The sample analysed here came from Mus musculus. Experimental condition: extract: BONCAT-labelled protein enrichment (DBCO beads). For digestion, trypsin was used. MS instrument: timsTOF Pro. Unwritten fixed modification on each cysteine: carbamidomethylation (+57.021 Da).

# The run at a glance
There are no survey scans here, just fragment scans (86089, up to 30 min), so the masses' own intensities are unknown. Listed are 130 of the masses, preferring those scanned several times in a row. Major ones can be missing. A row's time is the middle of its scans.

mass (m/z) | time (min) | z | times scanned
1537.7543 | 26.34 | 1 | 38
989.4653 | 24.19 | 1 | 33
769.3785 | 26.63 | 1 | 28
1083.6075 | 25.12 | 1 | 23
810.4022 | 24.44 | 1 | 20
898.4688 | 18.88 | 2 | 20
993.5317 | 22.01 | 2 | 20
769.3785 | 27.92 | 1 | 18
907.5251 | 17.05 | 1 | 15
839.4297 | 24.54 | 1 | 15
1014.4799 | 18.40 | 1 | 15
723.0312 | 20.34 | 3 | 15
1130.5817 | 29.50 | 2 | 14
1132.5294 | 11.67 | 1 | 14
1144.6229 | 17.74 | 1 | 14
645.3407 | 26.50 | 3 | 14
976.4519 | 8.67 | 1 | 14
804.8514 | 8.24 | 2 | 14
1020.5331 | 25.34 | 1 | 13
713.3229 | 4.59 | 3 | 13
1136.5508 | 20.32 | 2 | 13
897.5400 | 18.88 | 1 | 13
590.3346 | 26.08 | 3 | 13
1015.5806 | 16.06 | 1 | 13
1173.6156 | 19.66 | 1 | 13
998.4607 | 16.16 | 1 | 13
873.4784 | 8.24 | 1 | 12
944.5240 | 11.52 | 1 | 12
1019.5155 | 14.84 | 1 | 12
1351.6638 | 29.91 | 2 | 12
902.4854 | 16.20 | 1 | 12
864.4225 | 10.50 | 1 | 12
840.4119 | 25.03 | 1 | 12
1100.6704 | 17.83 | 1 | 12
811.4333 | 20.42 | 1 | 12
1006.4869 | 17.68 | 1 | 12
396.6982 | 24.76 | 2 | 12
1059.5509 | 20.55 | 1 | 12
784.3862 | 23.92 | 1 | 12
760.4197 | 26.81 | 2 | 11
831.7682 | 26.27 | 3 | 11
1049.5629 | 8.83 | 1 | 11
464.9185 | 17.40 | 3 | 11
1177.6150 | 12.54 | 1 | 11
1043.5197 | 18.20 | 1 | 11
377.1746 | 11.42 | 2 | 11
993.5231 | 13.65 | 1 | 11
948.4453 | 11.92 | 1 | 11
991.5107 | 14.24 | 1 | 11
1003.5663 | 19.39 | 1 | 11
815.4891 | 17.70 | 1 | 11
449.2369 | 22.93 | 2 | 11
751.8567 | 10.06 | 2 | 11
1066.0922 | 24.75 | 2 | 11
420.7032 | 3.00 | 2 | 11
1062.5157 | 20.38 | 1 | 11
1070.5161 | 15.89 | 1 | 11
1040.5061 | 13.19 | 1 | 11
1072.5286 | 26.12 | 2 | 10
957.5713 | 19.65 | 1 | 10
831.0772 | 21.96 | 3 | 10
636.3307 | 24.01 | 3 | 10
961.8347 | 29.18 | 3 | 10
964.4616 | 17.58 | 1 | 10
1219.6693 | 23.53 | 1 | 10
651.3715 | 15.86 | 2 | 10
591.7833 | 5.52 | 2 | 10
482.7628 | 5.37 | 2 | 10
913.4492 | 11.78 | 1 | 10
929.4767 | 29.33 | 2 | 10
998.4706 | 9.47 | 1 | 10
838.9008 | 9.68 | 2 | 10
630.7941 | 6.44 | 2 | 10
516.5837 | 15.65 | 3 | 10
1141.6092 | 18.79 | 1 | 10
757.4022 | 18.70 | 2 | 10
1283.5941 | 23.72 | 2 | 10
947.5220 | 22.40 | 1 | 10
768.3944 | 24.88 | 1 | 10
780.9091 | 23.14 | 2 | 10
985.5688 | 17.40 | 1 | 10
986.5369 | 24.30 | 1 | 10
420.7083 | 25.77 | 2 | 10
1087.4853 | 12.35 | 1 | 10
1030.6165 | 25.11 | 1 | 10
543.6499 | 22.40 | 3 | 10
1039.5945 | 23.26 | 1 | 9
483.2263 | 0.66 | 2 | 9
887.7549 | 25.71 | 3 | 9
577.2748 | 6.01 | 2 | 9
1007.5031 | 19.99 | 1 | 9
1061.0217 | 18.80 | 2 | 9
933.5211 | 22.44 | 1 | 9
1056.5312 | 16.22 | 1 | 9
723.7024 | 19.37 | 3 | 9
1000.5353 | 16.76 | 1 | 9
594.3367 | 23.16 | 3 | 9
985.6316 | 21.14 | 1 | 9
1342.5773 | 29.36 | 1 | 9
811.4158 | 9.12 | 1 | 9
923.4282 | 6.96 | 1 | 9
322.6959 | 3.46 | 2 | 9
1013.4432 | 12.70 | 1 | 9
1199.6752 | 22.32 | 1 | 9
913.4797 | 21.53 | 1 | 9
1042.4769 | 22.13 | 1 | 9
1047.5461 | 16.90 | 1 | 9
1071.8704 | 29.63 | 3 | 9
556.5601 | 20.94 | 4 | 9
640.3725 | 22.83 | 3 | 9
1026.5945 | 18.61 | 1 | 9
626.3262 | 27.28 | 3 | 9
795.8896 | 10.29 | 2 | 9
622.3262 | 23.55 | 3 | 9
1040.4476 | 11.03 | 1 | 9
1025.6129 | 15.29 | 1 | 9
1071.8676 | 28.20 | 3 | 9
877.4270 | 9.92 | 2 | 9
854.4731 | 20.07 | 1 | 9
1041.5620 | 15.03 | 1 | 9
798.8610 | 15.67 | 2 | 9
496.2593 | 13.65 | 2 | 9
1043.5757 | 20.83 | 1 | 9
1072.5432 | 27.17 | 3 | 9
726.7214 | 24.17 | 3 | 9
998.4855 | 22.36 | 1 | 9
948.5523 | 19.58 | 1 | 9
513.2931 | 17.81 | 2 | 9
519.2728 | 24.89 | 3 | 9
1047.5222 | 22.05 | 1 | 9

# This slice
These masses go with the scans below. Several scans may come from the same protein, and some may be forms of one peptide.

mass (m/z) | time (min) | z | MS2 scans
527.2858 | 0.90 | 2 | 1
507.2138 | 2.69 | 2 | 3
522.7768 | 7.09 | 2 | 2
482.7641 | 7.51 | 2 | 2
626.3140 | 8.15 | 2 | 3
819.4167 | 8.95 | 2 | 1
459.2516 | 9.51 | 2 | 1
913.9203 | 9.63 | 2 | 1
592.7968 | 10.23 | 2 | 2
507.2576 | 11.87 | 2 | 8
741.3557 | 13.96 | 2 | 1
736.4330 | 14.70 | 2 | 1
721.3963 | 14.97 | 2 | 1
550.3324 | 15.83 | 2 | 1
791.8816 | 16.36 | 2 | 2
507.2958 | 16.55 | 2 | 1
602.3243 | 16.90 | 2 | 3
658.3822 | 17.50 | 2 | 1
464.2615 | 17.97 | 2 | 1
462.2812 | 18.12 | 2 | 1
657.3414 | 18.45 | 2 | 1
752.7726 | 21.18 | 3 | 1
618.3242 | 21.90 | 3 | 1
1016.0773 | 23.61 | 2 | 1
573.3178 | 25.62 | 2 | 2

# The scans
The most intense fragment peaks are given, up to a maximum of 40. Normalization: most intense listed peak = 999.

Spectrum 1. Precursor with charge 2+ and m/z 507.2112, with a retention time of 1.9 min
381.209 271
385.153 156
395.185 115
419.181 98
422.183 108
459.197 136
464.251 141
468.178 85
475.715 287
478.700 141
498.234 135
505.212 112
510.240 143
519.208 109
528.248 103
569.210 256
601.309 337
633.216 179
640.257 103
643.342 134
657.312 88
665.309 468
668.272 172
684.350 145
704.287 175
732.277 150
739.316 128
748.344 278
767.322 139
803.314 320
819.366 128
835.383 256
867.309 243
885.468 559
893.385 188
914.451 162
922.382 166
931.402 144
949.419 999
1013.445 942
Interpreted peaks: 381.209: y3; 464.251: y4-CH4SO; 478.700: y8++; 510.240: y4-H2O; 528.248: y4; 569.210: b6-CH4SO; 601.309: y5-CH4SO; 633.216: b6; 665.309: y5; 732.277: b7-CH4SO; 748.344: y6-CH4SO; 803.314: b8-CH4SO; 867.309: b8
Ranking:
  GGSM(+15.99)HM(+15.99)YAK: 99%

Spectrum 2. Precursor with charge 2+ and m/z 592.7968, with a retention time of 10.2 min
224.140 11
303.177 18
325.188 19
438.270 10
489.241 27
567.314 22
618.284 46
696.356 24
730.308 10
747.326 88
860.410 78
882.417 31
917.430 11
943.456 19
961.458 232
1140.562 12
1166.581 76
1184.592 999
Interpreted peaks: no ion series assigned
Ranking: unidentified

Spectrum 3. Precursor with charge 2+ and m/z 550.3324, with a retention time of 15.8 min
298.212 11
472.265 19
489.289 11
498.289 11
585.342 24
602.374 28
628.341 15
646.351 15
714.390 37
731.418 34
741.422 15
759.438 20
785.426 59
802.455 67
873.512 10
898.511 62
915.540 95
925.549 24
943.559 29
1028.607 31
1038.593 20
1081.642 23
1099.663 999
Interpreted peaks: 298.212: b3; 472.265: y4-NH3; 489.289: y4; 498.289: b5; 585.342: y5-NH3; 602.374: y5; 714.390: y6-NH3; 731.418: y6; 785.426: y7-NH3; 802.455: y7; 898.511: y8-NH3; 915.540: y8; 925.549: b9; 1099.663: prec
Ranking:
  AILAELTGRR: 99%

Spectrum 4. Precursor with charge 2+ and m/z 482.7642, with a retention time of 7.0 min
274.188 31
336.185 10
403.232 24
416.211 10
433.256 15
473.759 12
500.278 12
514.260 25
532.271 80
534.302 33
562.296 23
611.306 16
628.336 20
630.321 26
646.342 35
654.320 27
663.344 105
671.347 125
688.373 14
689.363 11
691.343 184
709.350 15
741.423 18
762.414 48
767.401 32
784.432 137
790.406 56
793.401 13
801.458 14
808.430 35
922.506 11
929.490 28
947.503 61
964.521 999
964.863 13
Interpreted peaks: 274.188: y2; 403.232: y3; 433.256: b3; 473.759: prec-H2O++; 514.260: y4-H2O; 532.271: y4; 534.302: a4; 562.296: b4; 663.344: a5; 671.347: y5-NH3; 688.373: y5; 691.343: b5; 762.414: a6; 784.432: y6-NH3; 790.406: b6; 801.458: y6; 964.521: prec
Ranking:
  YLREEVR: 99%

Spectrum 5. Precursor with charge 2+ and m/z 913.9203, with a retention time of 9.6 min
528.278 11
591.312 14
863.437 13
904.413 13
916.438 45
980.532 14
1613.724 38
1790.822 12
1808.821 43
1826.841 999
Interpreted peaks: 528.278: b5; 591.312: y5; 1613.724: y14; 1826.841: prec
Ranking:
  VNVNTEETFSDNKDSK: 60%

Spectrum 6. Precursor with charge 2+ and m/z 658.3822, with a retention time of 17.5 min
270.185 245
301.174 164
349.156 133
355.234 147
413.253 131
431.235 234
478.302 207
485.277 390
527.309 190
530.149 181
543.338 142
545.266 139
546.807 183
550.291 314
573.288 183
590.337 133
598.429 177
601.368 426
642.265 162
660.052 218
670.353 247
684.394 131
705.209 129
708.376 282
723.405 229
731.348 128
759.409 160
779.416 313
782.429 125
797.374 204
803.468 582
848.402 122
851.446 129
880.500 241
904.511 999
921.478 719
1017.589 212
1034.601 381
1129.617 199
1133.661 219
Interpreted peaks: 355.234: int(LQI); 601.368: y6; 684.394: y7-H2O; 803.468: y8; 904.511: y9; 1017.589: y10
Ranking:
  GLQITTTAAQIAK: 90%

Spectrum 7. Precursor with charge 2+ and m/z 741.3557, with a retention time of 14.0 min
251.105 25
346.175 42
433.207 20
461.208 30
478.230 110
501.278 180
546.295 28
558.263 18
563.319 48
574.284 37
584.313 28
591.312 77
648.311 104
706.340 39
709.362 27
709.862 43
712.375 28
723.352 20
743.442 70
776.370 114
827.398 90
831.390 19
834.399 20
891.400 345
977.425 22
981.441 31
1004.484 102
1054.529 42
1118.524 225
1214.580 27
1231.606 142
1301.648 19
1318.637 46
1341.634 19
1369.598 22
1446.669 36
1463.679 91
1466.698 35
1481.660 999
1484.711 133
Interpreted peaks: 251.105: b2; 346.175: b3-H2O; 461.208: b4-NH3; 478.230: b4; 501.278: y4; 563.319: a5; 574.284: b5-NH3; 584.313: y5-CH4SO; 591.312: b5; 648.311: y5; 706.340: b6; 709.362: prec-CH4SO++; 709.862: prec-CH4SO++ isotope; 712.375: y6-CH4SO; 776.370: y6; 827.398: y7-CH4SO; 834.399: b7; 891.400: y7; 981.441: b8; 1004.484: y8; 1054.529: y9-CH4SO; 1118.524: y9; 1214.580: y10-NH3; 1231.606: y10; 1318.637: y11
Ranking:
  YSINIDQM(+15.99)PQTR: 99%

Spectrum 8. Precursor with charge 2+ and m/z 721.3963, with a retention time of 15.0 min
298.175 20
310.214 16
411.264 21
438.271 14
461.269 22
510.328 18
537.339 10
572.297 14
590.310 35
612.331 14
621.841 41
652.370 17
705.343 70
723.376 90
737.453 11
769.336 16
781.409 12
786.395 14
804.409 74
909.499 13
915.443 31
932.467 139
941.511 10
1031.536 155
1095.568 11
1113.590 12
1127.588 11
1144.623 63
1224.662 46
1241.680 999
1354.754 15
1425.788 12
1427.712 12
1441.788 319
Interpreted peaks: 298.175: b3; 310.214: int(PLV); 411.264: b4; 438.271: int(PLVQ); 461.269: y4; 510.328: b5; 537.339: int(PLVQV); 572.297: y5-H2O; 590.310: y5; 612.331: y11-H2O++; 652.370: int(PLVQVD); 705.343: y6; 737.453: b7; 786.395: y7-H2O; 804.409: y7; 915.443: y8-NH3; 932.467: y8; 1031.536: y9; 1127.588: y10-NH3; 1144.623: y10; 1224.662: y11-NH3; 1241.680: y11; 1354.754: y12; 1441.788: prec
Ranking:
  SLPLVQVDEKGEK: 99%

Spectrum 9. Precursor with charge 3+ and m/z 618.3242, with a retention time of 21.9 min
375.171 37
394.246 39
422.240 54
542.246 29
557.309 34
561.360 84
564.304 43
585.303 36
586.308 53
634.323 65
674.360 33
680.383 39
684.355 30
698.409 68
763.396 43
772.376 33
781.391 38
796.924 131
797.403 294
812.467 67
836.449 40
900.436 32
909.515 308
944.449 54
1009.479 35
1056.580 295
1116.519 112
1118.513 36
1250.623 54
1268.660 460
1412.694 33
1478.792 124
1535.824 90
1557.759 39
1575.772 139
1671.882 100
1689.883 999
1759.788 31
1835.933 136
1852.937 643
Interpreted peaks: 375.171: b4; 422.240: int(PGGPL); 557.309: a6; 561.360: y5; 585.303: b6; 586.308: y10++; 698.409: y6; 796.924: y15++; 812.467: y7; 836.449: y16-H2O++; 909.515: y8; 944.449: b9; 1056.580: y9; 1268.660: y11; 1478.792: y13; 1535.824: y14; 1575.772: b15-H2O; 1671.882: y16-H2O; 1689.883: y16
Ranking:
  YPGGPLPDFPNHSLTLK: 99%

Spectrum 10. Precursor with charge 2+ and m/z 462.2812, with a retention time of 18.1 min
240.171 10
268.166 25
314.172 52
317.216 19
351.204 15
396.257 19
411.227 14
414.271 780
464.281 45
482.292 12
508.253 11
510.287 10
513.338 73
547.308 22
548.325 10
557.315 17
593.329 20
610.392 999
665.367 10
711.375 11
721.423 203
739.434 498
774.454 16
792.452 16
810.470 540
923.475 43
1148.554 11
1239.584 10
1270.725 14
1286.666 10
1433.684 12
Interpreted peaks: 268.166: int(PGI); 314.172: b3; 317.216: y3; 351.204: int(PVPG); 396.257: y4-H2O; 411.227: b4; 414.271: y4; 510.287: b5; 513.338: y5; 610.392: y6; 721.423: y7-H2O; 739.434: y7; 792.452: y8-H2O; 810.470: y8
Ranking:
  LAEPVPGIK: 99%

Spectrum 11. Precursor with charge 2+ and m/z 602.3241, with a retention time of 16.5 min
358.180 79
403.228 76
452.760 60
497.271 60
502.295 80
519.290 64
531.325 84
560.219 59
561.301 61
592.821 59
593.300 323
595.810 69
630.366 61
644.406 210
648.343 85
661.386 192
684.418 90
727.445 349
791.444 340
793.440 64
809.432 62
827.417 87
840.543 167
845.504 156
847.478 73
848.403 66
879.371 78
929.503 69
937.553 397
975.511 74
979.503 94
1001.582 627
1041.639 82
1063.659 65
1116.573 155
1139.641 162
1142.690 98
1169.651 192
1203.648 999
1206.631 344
Interpreted peaks: 358.180: int(PIM(+15.99)); 531.325: y4; 644.406: y5; 727.445: y6-CH4SO; 791.444: y6; 1001.582: y8
Ranking:
  SDPIM(+15.99)LLKDR: 99%

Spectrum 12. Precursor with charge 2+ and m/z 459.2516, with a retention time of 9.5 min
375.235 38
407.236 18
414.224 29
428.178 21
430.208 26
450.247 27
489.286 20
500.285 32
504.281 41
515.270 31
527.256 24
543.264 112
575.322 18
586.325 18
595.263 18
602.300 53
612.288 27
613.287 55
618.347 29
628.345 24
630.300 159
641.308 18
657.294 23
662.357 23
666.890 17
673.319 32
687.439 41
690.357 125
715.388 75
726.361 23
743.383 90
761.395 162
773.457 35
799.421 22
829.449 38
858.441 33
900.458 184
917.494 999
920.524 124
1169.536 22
Interpreted peaks: 375.235: y3; 414.224: b3; 450.247: prec-H2O++; 504.281: y4; 515.270: a4; 543.264: b4; 602.300: a5; 612.288: b5-H2O; 630.300: b5; 690.357: y5; 715.388: a6; 726.361: b6-NH3; 743.383: b6; 761.395: y6; 917.494: prec
Ranking:
  RAWESLR: 99%

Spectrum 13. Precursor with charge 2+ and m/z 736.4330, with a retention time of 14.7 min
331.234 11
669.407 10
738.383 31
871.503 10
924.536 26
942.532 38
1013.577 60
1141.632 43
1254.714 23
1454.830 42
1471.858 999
Interpreted peaks: 331.234: y3; 669.407: b6; 871.503: b8; 924.536: b9-H2O; 942.532: b9; 1013.577: b10; 1141.632: b11; 1254.714: b12; 1471.858: prec
Ranking:
  RGLQITTTAAQIAK: 90%

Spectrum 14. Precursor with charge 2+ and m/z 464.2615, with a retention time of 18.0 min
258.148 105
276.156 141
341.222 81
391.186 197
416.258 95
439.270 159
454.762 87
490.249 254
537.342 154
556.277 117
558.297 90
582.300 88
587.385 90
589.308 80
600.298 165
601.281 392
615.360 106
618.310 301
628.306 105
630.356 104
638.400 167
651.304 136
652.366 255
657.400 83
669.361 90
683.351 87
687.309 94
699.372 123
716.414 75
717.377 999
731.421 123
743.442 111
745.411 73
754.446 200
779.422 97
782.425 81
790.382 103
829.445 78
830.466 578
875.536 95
Interpreted peaks: 258.148: y2-H2O; 276.156: y2; 391.186: y3; 490.249: y4; 537.342: b5; 600.298: y5-H2O; 601.281: y5-NH3; 618.310: y5; 652.366: b6; 699.372: y6-H2O; 717.377: y6; 830.466: y7
Ranking:
  PLVQVDEK: 99%

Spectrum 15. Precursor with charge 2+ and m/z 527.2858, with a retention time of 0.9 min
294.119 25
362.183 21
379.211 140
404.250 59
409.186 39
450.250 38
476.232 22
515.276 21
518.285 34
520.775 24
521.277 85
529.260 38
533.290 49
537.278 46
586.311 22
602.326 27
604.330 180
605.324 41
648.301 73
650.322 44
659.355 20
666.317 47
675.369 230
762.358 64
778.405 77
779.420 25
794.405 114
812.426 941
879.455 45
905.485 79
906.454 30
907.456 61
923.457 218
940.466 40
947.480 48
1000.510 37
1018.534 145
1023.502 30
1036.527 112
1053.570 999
Interpreted peaks: 362.183: b3-NH3; 379.211: b3; 404.250: y3; 409.186: int(HAAE); 450.250: b4; 515.276: y4-H2O; 518.285: prec-H2O++; 521.277: b5; 533.290: y4; 586.311: y5-H2O; 604.330: y5; 650.322: b6; 675.369: y6; 794.405: y7-H2O; 812.426: y7; 907.456: b8; 923.457: y8-NH3; 940.466: y8; 1053.570: prec
Ranking:
  LQHAAEKEK: 99%

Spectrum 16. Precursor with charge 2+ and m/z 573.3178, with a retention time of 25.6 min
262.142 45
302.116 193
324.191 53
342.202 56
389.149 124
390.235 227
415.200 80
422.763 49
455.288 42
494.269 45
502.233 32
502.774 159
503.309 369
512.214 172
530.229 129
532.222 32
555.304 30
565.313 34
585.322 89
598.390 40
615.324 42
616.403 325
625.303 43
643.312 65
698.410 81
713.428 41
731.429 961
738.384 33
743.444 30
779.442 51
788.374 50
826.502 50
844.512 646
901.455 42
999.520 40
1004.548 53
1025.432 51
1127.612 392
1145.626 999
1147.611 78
Interpreted peaks: 262.142: y2; 302.116: b2; 342.202: int(LDI); 389.149: int(CLD); 390.235: y3; 415.200: b3; 422.763: y7++; 455.288: int(LDIL); 494.269: y8-NH3++; 502.233: a4; 502.774: y8++; 512.214: b4-H2O; 530.229: b4; 598.390: y5-H2O; 616.403: y5; 625.303: b5-H2O; 643.312: b5; 713.428: y6-H2O; 731.429: y6; 738.384: b6-H2O; 826.502: y7-H2O; 844.512: y7; 999.520: b8; 1004.548: y8; 1145.626: prec
Ranking:
  (+27.99)-ICLDILKDK: 85%

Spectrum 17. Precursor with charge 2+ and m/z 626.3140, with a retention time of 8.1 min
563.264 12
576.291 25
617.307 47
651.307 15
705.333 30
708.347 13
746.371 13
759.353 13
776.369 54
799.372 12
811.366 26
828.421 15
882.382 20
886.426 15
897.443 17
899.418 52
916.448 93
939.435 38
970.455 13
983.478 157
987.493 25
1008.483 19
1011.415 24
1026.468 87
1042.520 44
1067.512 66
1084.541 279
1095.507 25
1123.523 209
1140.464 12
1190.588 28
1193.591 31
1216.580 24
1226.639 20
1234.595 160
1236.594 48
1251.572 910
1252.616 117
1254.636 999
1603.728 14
Interpreted peaks: 576.291: y4; 617.307: prec-H2O++; 705.333: y5; 759.353: y6-NH3; 776.369: y6; 939.435: y7; 1026.468: y8; 1123.523: y9
Ranking:
  KPSYAEICQR: 90%

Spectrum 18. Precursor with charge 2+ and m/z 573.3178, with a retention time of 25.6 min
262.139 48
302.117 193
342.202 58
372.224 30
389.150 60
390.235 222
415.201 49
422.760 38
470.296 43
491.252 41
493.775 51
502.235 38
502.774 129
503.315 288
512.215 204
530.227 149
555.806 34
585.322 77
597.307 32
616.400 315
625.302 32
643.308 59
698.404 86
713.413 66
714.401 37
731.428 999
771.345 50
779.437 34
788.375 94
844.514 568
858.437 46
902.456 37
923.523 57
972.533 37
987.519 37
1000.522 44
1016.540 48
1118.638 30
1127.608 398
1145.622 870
The same precursor as scan 16 and at about the same time. The peaks in common include scan 16's b5, y2, y3, y5, y6, y7, y7++ and y8++.
Interpreted peaks: 262.139: y2; 302.117: b2; 342.202: int(LDI); 372.224: y3-H2O; 389.150: int(CLD); 390.235: y3; 415.201: b3; 422.760: y7++; 470.296: int(DILK); 491.252: b8-H2O++; 493.775: y8-H2O++; 502.235: a4; 502.774: y8++; 503.315: y4; 512.215: b4-H2O; 530.227: b4; 616.400: y5; 625.302: b5-H2O; 643.308: b5; 713.413: y6-H2O; 714.401: y6-NH3; 731.428: y6; 844.514: y7; 987.519: y8-NH3; 1145.622: prec
Ranking:
  (+27.99)-ICLDILKDK: 85%

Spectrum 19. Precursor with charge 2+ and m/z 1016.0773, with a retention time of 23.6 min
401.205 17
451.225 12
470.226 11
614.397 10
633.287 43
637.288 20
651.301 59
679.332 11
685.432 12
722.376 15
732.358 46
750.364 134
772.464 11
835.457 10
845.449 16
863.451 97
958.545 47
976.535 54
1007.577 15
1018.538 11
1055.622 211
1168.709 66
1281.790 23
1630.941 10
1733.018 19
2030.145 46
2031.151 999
Interpreted peaks: 401.205: b4; 470.226: b5-H2O; 614.397: y5; 633.287: b6-H2O; 651.301: b6; 685.432: y6; 722.376: a7; 732.358: b7-H2O; 750.364: b7; 772.464: y14++; 835.457: a8; 845.449: b8-H2O; 863.451: b8; 976.535: b9; 1007.577: prec-NH3++; 1055.622: y10; 1168.709: y11; 1281.790: y12; 1630.941: y15; 2031.151: prec
Ranking:
  ALDTSYVILPTATATLRPK: 90%

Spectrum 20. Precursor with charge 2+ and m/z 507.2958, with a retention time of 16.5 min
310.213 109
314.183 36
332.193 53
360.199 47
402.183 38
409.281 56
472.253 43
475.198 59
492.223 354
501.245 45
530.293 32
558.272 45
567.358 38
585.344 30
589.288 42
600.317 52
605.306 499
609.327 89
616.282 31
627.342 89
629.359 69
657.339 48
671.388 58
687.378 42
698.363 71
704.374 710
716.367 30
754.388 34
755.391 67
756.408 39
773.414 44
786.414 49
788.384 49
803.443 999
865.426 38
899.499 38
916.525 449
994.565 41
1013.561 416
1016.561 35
Interpreted peaks: 310.213: b3; 314.183: y3-H2O; 332.193: y3; 402.183: int(ICQ); 409.281: b4; 475.198: y4-NH3; 492.223: y4; 501.245: int(VICQ); 605.306: y5; 704.374: y6; 786.414: y7-NH3; 803.443: y7; 899.499: y8-NH3; 916.525: y8
Ranking:
  PLVVICQGK: 99%

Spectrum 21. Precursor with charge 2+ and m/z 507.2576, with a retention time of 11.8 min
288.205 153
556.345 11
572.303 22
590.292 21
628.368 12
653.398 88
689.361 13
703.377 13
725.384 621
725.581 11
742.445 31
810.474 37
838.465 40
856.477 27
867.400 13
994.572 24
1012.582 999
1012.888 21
Interpreted peaks: 572.303: y5; 867.400: b7
Ranking:
  (+27.99)-IYHPNVDK: 35%

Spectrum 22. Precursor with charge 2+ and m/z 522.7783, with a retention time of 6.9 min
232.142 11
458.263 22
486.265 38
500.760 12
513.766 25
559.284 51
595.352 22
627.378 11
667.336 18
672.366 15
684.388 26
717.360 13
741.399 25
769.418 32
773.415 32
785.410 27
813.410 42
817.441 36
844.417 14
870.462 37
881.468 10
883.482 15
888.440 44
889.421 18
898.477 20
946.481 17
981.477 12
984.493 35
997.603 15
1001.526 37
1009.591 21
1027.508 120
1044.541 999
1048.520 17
Interpreted peaks: 232.142: y2; 486.265: b4; 513.766: prec-H2O++; 559.284: y5; 667.336: b6-NH3; 672.366: y6; 773.415: y7; 785.410: a7; 813.410: b7; 888.440: y8; 1044.541: prec
Ranking:
  RDTIPTEGR: 90%

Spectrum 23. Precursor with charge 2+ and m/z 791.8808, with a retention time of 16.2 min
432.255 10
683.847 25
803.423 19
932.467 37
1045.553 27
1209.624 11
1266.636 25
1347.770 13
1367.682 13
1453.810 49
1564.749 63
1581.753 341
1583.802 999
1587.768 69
Interpreted peaks: 432.255: y3; 683.847: y11++; 803.423: y6; 932.467: y7; 1045.553: y8
Ranking:
  ESTGYLEELEKER: 90%

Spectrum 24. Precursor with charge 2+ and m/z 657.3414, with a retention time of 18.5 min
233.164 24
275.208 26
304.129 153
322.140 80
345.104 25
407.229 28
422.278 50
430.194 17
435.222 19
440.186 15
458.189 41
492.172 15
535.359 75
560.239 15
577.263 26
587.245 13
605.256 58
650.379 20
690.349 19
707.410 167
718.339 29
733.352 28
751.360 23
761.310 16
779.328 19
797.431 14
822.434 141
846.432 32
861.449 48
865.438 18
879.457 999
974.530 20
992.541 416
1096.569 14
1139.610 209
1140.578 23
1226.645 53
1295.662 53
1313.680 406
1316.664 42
Interpreted peaks: 275.208: y2; 304.129: b3-H2O; 322.140: b3; 345.104: int(GDGD); 407.229: a4; 422.278: y3; 435.222: b4; 535.359: y4; 650.379: y5; 707.410: y6; 761.310: b8-H2O; 779.328: b8; 822.434: y7; 861.449: y8-H2O; 879.457: y8; 974.530: y9-H2O; 992.541: y9; 1139.610: y10; 1226.645: y11; 1313.680: prec
Ranking:
  SSFIGDGDIFKK: 99%

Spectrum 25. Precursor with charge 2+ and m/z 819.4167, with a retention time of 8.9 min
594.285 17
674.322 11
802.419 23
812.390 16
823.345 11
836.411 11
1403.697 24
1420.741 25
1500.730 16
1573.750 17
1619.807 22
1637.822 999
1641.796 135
Interpreted peaks: 594.285: b5; 674.322: y5; 802.419: y6; 836.411: b7; 1637.822: prec
Ranking:
  HVIEDEIKQNEQR: 90%

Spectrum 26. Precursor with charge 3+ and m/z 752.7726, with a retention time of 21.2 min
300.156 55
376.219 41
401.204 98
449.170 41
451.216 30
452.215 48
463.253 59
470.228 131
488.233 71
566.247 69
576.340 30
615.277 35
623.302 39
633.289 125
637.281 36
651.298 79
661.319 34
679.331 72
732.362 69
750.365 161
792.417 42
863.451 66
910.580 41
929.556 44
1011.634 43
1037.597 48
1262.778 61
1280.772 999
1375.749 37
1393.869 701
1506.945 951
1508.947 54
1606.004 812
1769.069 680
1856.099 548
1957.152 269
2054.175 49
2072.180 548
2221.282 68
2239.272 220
Relative to scan 19, this peptide measures about 225.16 Da heavier. The peaks in common include that scan's b4, b6, b7 and b8. Shifted by that mass: scan 19's y6 to 910.580 (y8 here), y10 to 1280.772 (y12 here), y11 to 1393.869 (y13 here), y12 to 1506.945 (y14 here), y15 to 1856.099 (y17 here).
Interpreted peaks: 300.156: b3; 401.204: b4; 451.216: int(TSYV); 463.253: int(SYVI); 470.228: b5-H2O; 488.233: b5; 623.302: a6; 633.289: b6-H2O; 651.298: b6; 732.362: b7-H2O; 750.365: b7; 863.451: b8; 910.580: y8; 1011.634: y9; 1280.772: y12; 1393.869: y13; 1506.945: y14; 1606.004: y15; 1769.069: y16; 1856.099: y17; 1957.152: y18; 2054.175: y19-H2O; 2072.180: y19
Ranking:
  ALDTSYVILPTATATLRPKPK: 99%

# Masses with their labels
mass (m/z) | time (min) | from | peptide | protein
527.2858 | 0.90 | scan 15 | LQHAAEKEK | Adgrb1
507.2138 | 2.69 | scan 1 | GGSM(+15.99)HM(+15.99)YAK | Pdha1
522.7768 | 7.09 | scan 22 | RDTIPTEGR | Apc
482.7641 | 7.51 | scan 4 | YLREEVR | Larp4b
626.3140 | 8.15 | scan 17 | KPSYAEICQR | Larp4b
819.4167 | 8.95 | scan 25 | HVIEDEIKQNEQR | Apc
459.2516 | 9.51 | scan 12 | RAWESLR | Adgrb1
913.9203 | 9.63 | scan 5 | VNVNTEETFSDNKDSK (uncertain) | Apc, if the peptide is right
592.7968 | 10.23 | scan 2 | not assigned | -
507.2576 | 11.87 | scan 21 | (+27.99)-IYHPNVDK (only a guess) | Ube2n, if the peptide is right
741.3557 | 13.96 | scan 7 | YSINIDQM(+15.99)PQTR | Adgrb1
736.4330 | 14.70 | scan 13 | RGLQITTTAAQIAK | Apc
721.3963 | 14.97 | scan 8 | SLPLVQVDEKGEK | Larp4b
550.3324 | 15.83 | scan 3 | AILAELTGRR | Pdha1
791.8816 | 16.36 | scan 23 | ESTGYLEELEKER | Apc
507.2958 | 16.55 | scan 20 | PLVVICQGK | Dpysl3
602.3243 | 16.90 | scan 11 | SDPIM(+15.99)LLKDR | Pdha1
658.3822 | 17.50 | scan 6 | GLQITTTAAQIAK | Apc
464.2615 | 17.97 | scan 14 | PLVQVDEK | Larp4b
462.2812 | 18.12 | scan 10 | LAEPVPGIK | Ube2n
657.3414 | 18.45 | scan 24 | SSFIGDGDIFKK | Adgrb1
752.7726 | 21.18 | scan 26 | ALDTSYVILPTATATLRPKPK | Adgrb1
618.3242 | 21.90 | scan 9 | YPGGPLPDFPNHSLTLK | Adgrb1
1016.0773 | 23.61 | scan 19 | ALDTSYVILPTATATLRPK | Adgrb1
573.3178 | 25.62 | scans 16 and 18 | (+27.99)-ICLDILKDK | Ube2n (or a close relative)

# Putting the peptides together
- Scans 1, 3 and 11: 3 peptides of Pyruvate dehydrogenase E1 component subunit alpha, somatic form, mitochondrial (Pdha1, P35486). These scans cover residues 133-142, 150-158 and 314-323 of its 390 residues.
- Scans 4, 8, 14 and 17: 4 peptides of La-related protein 4B (Larp4b, Q6A0A2). These scans cover residues 218-230, 293-299 and 649-658 of its 741 residues.
- Scans 6, 13, 22, 23 and 25: 5 peptides of Adenomatous polyposis coli protein (Apc, Q61315). These scans cover residues 127-139, 874-887, 1052-1064 and 1685-1693 of its 2845 residues. Scan 5 may belong here too.
- Scans 7, 9, 12, 15, 19, 24 and 26: 7 peptides of Adhesion G protein-coupled receptor B1 (Adgrb1, Q3UHD1). These scans cover residues 1292-1308, 1315-1326, 1338-1358, 1363-1374, 1501-1509 and 1527-1533 of its 1582 residues.
- Scans 10, 16 and 18: 2 peptides of Ubiquitin-conjugating enzyme E2 N (Ube2n, P61089). These scans cover residues 16-24 and 86-94 of its 152 residues. 1 of the peptides could also come from a close relative. Scan 21 may belong here too.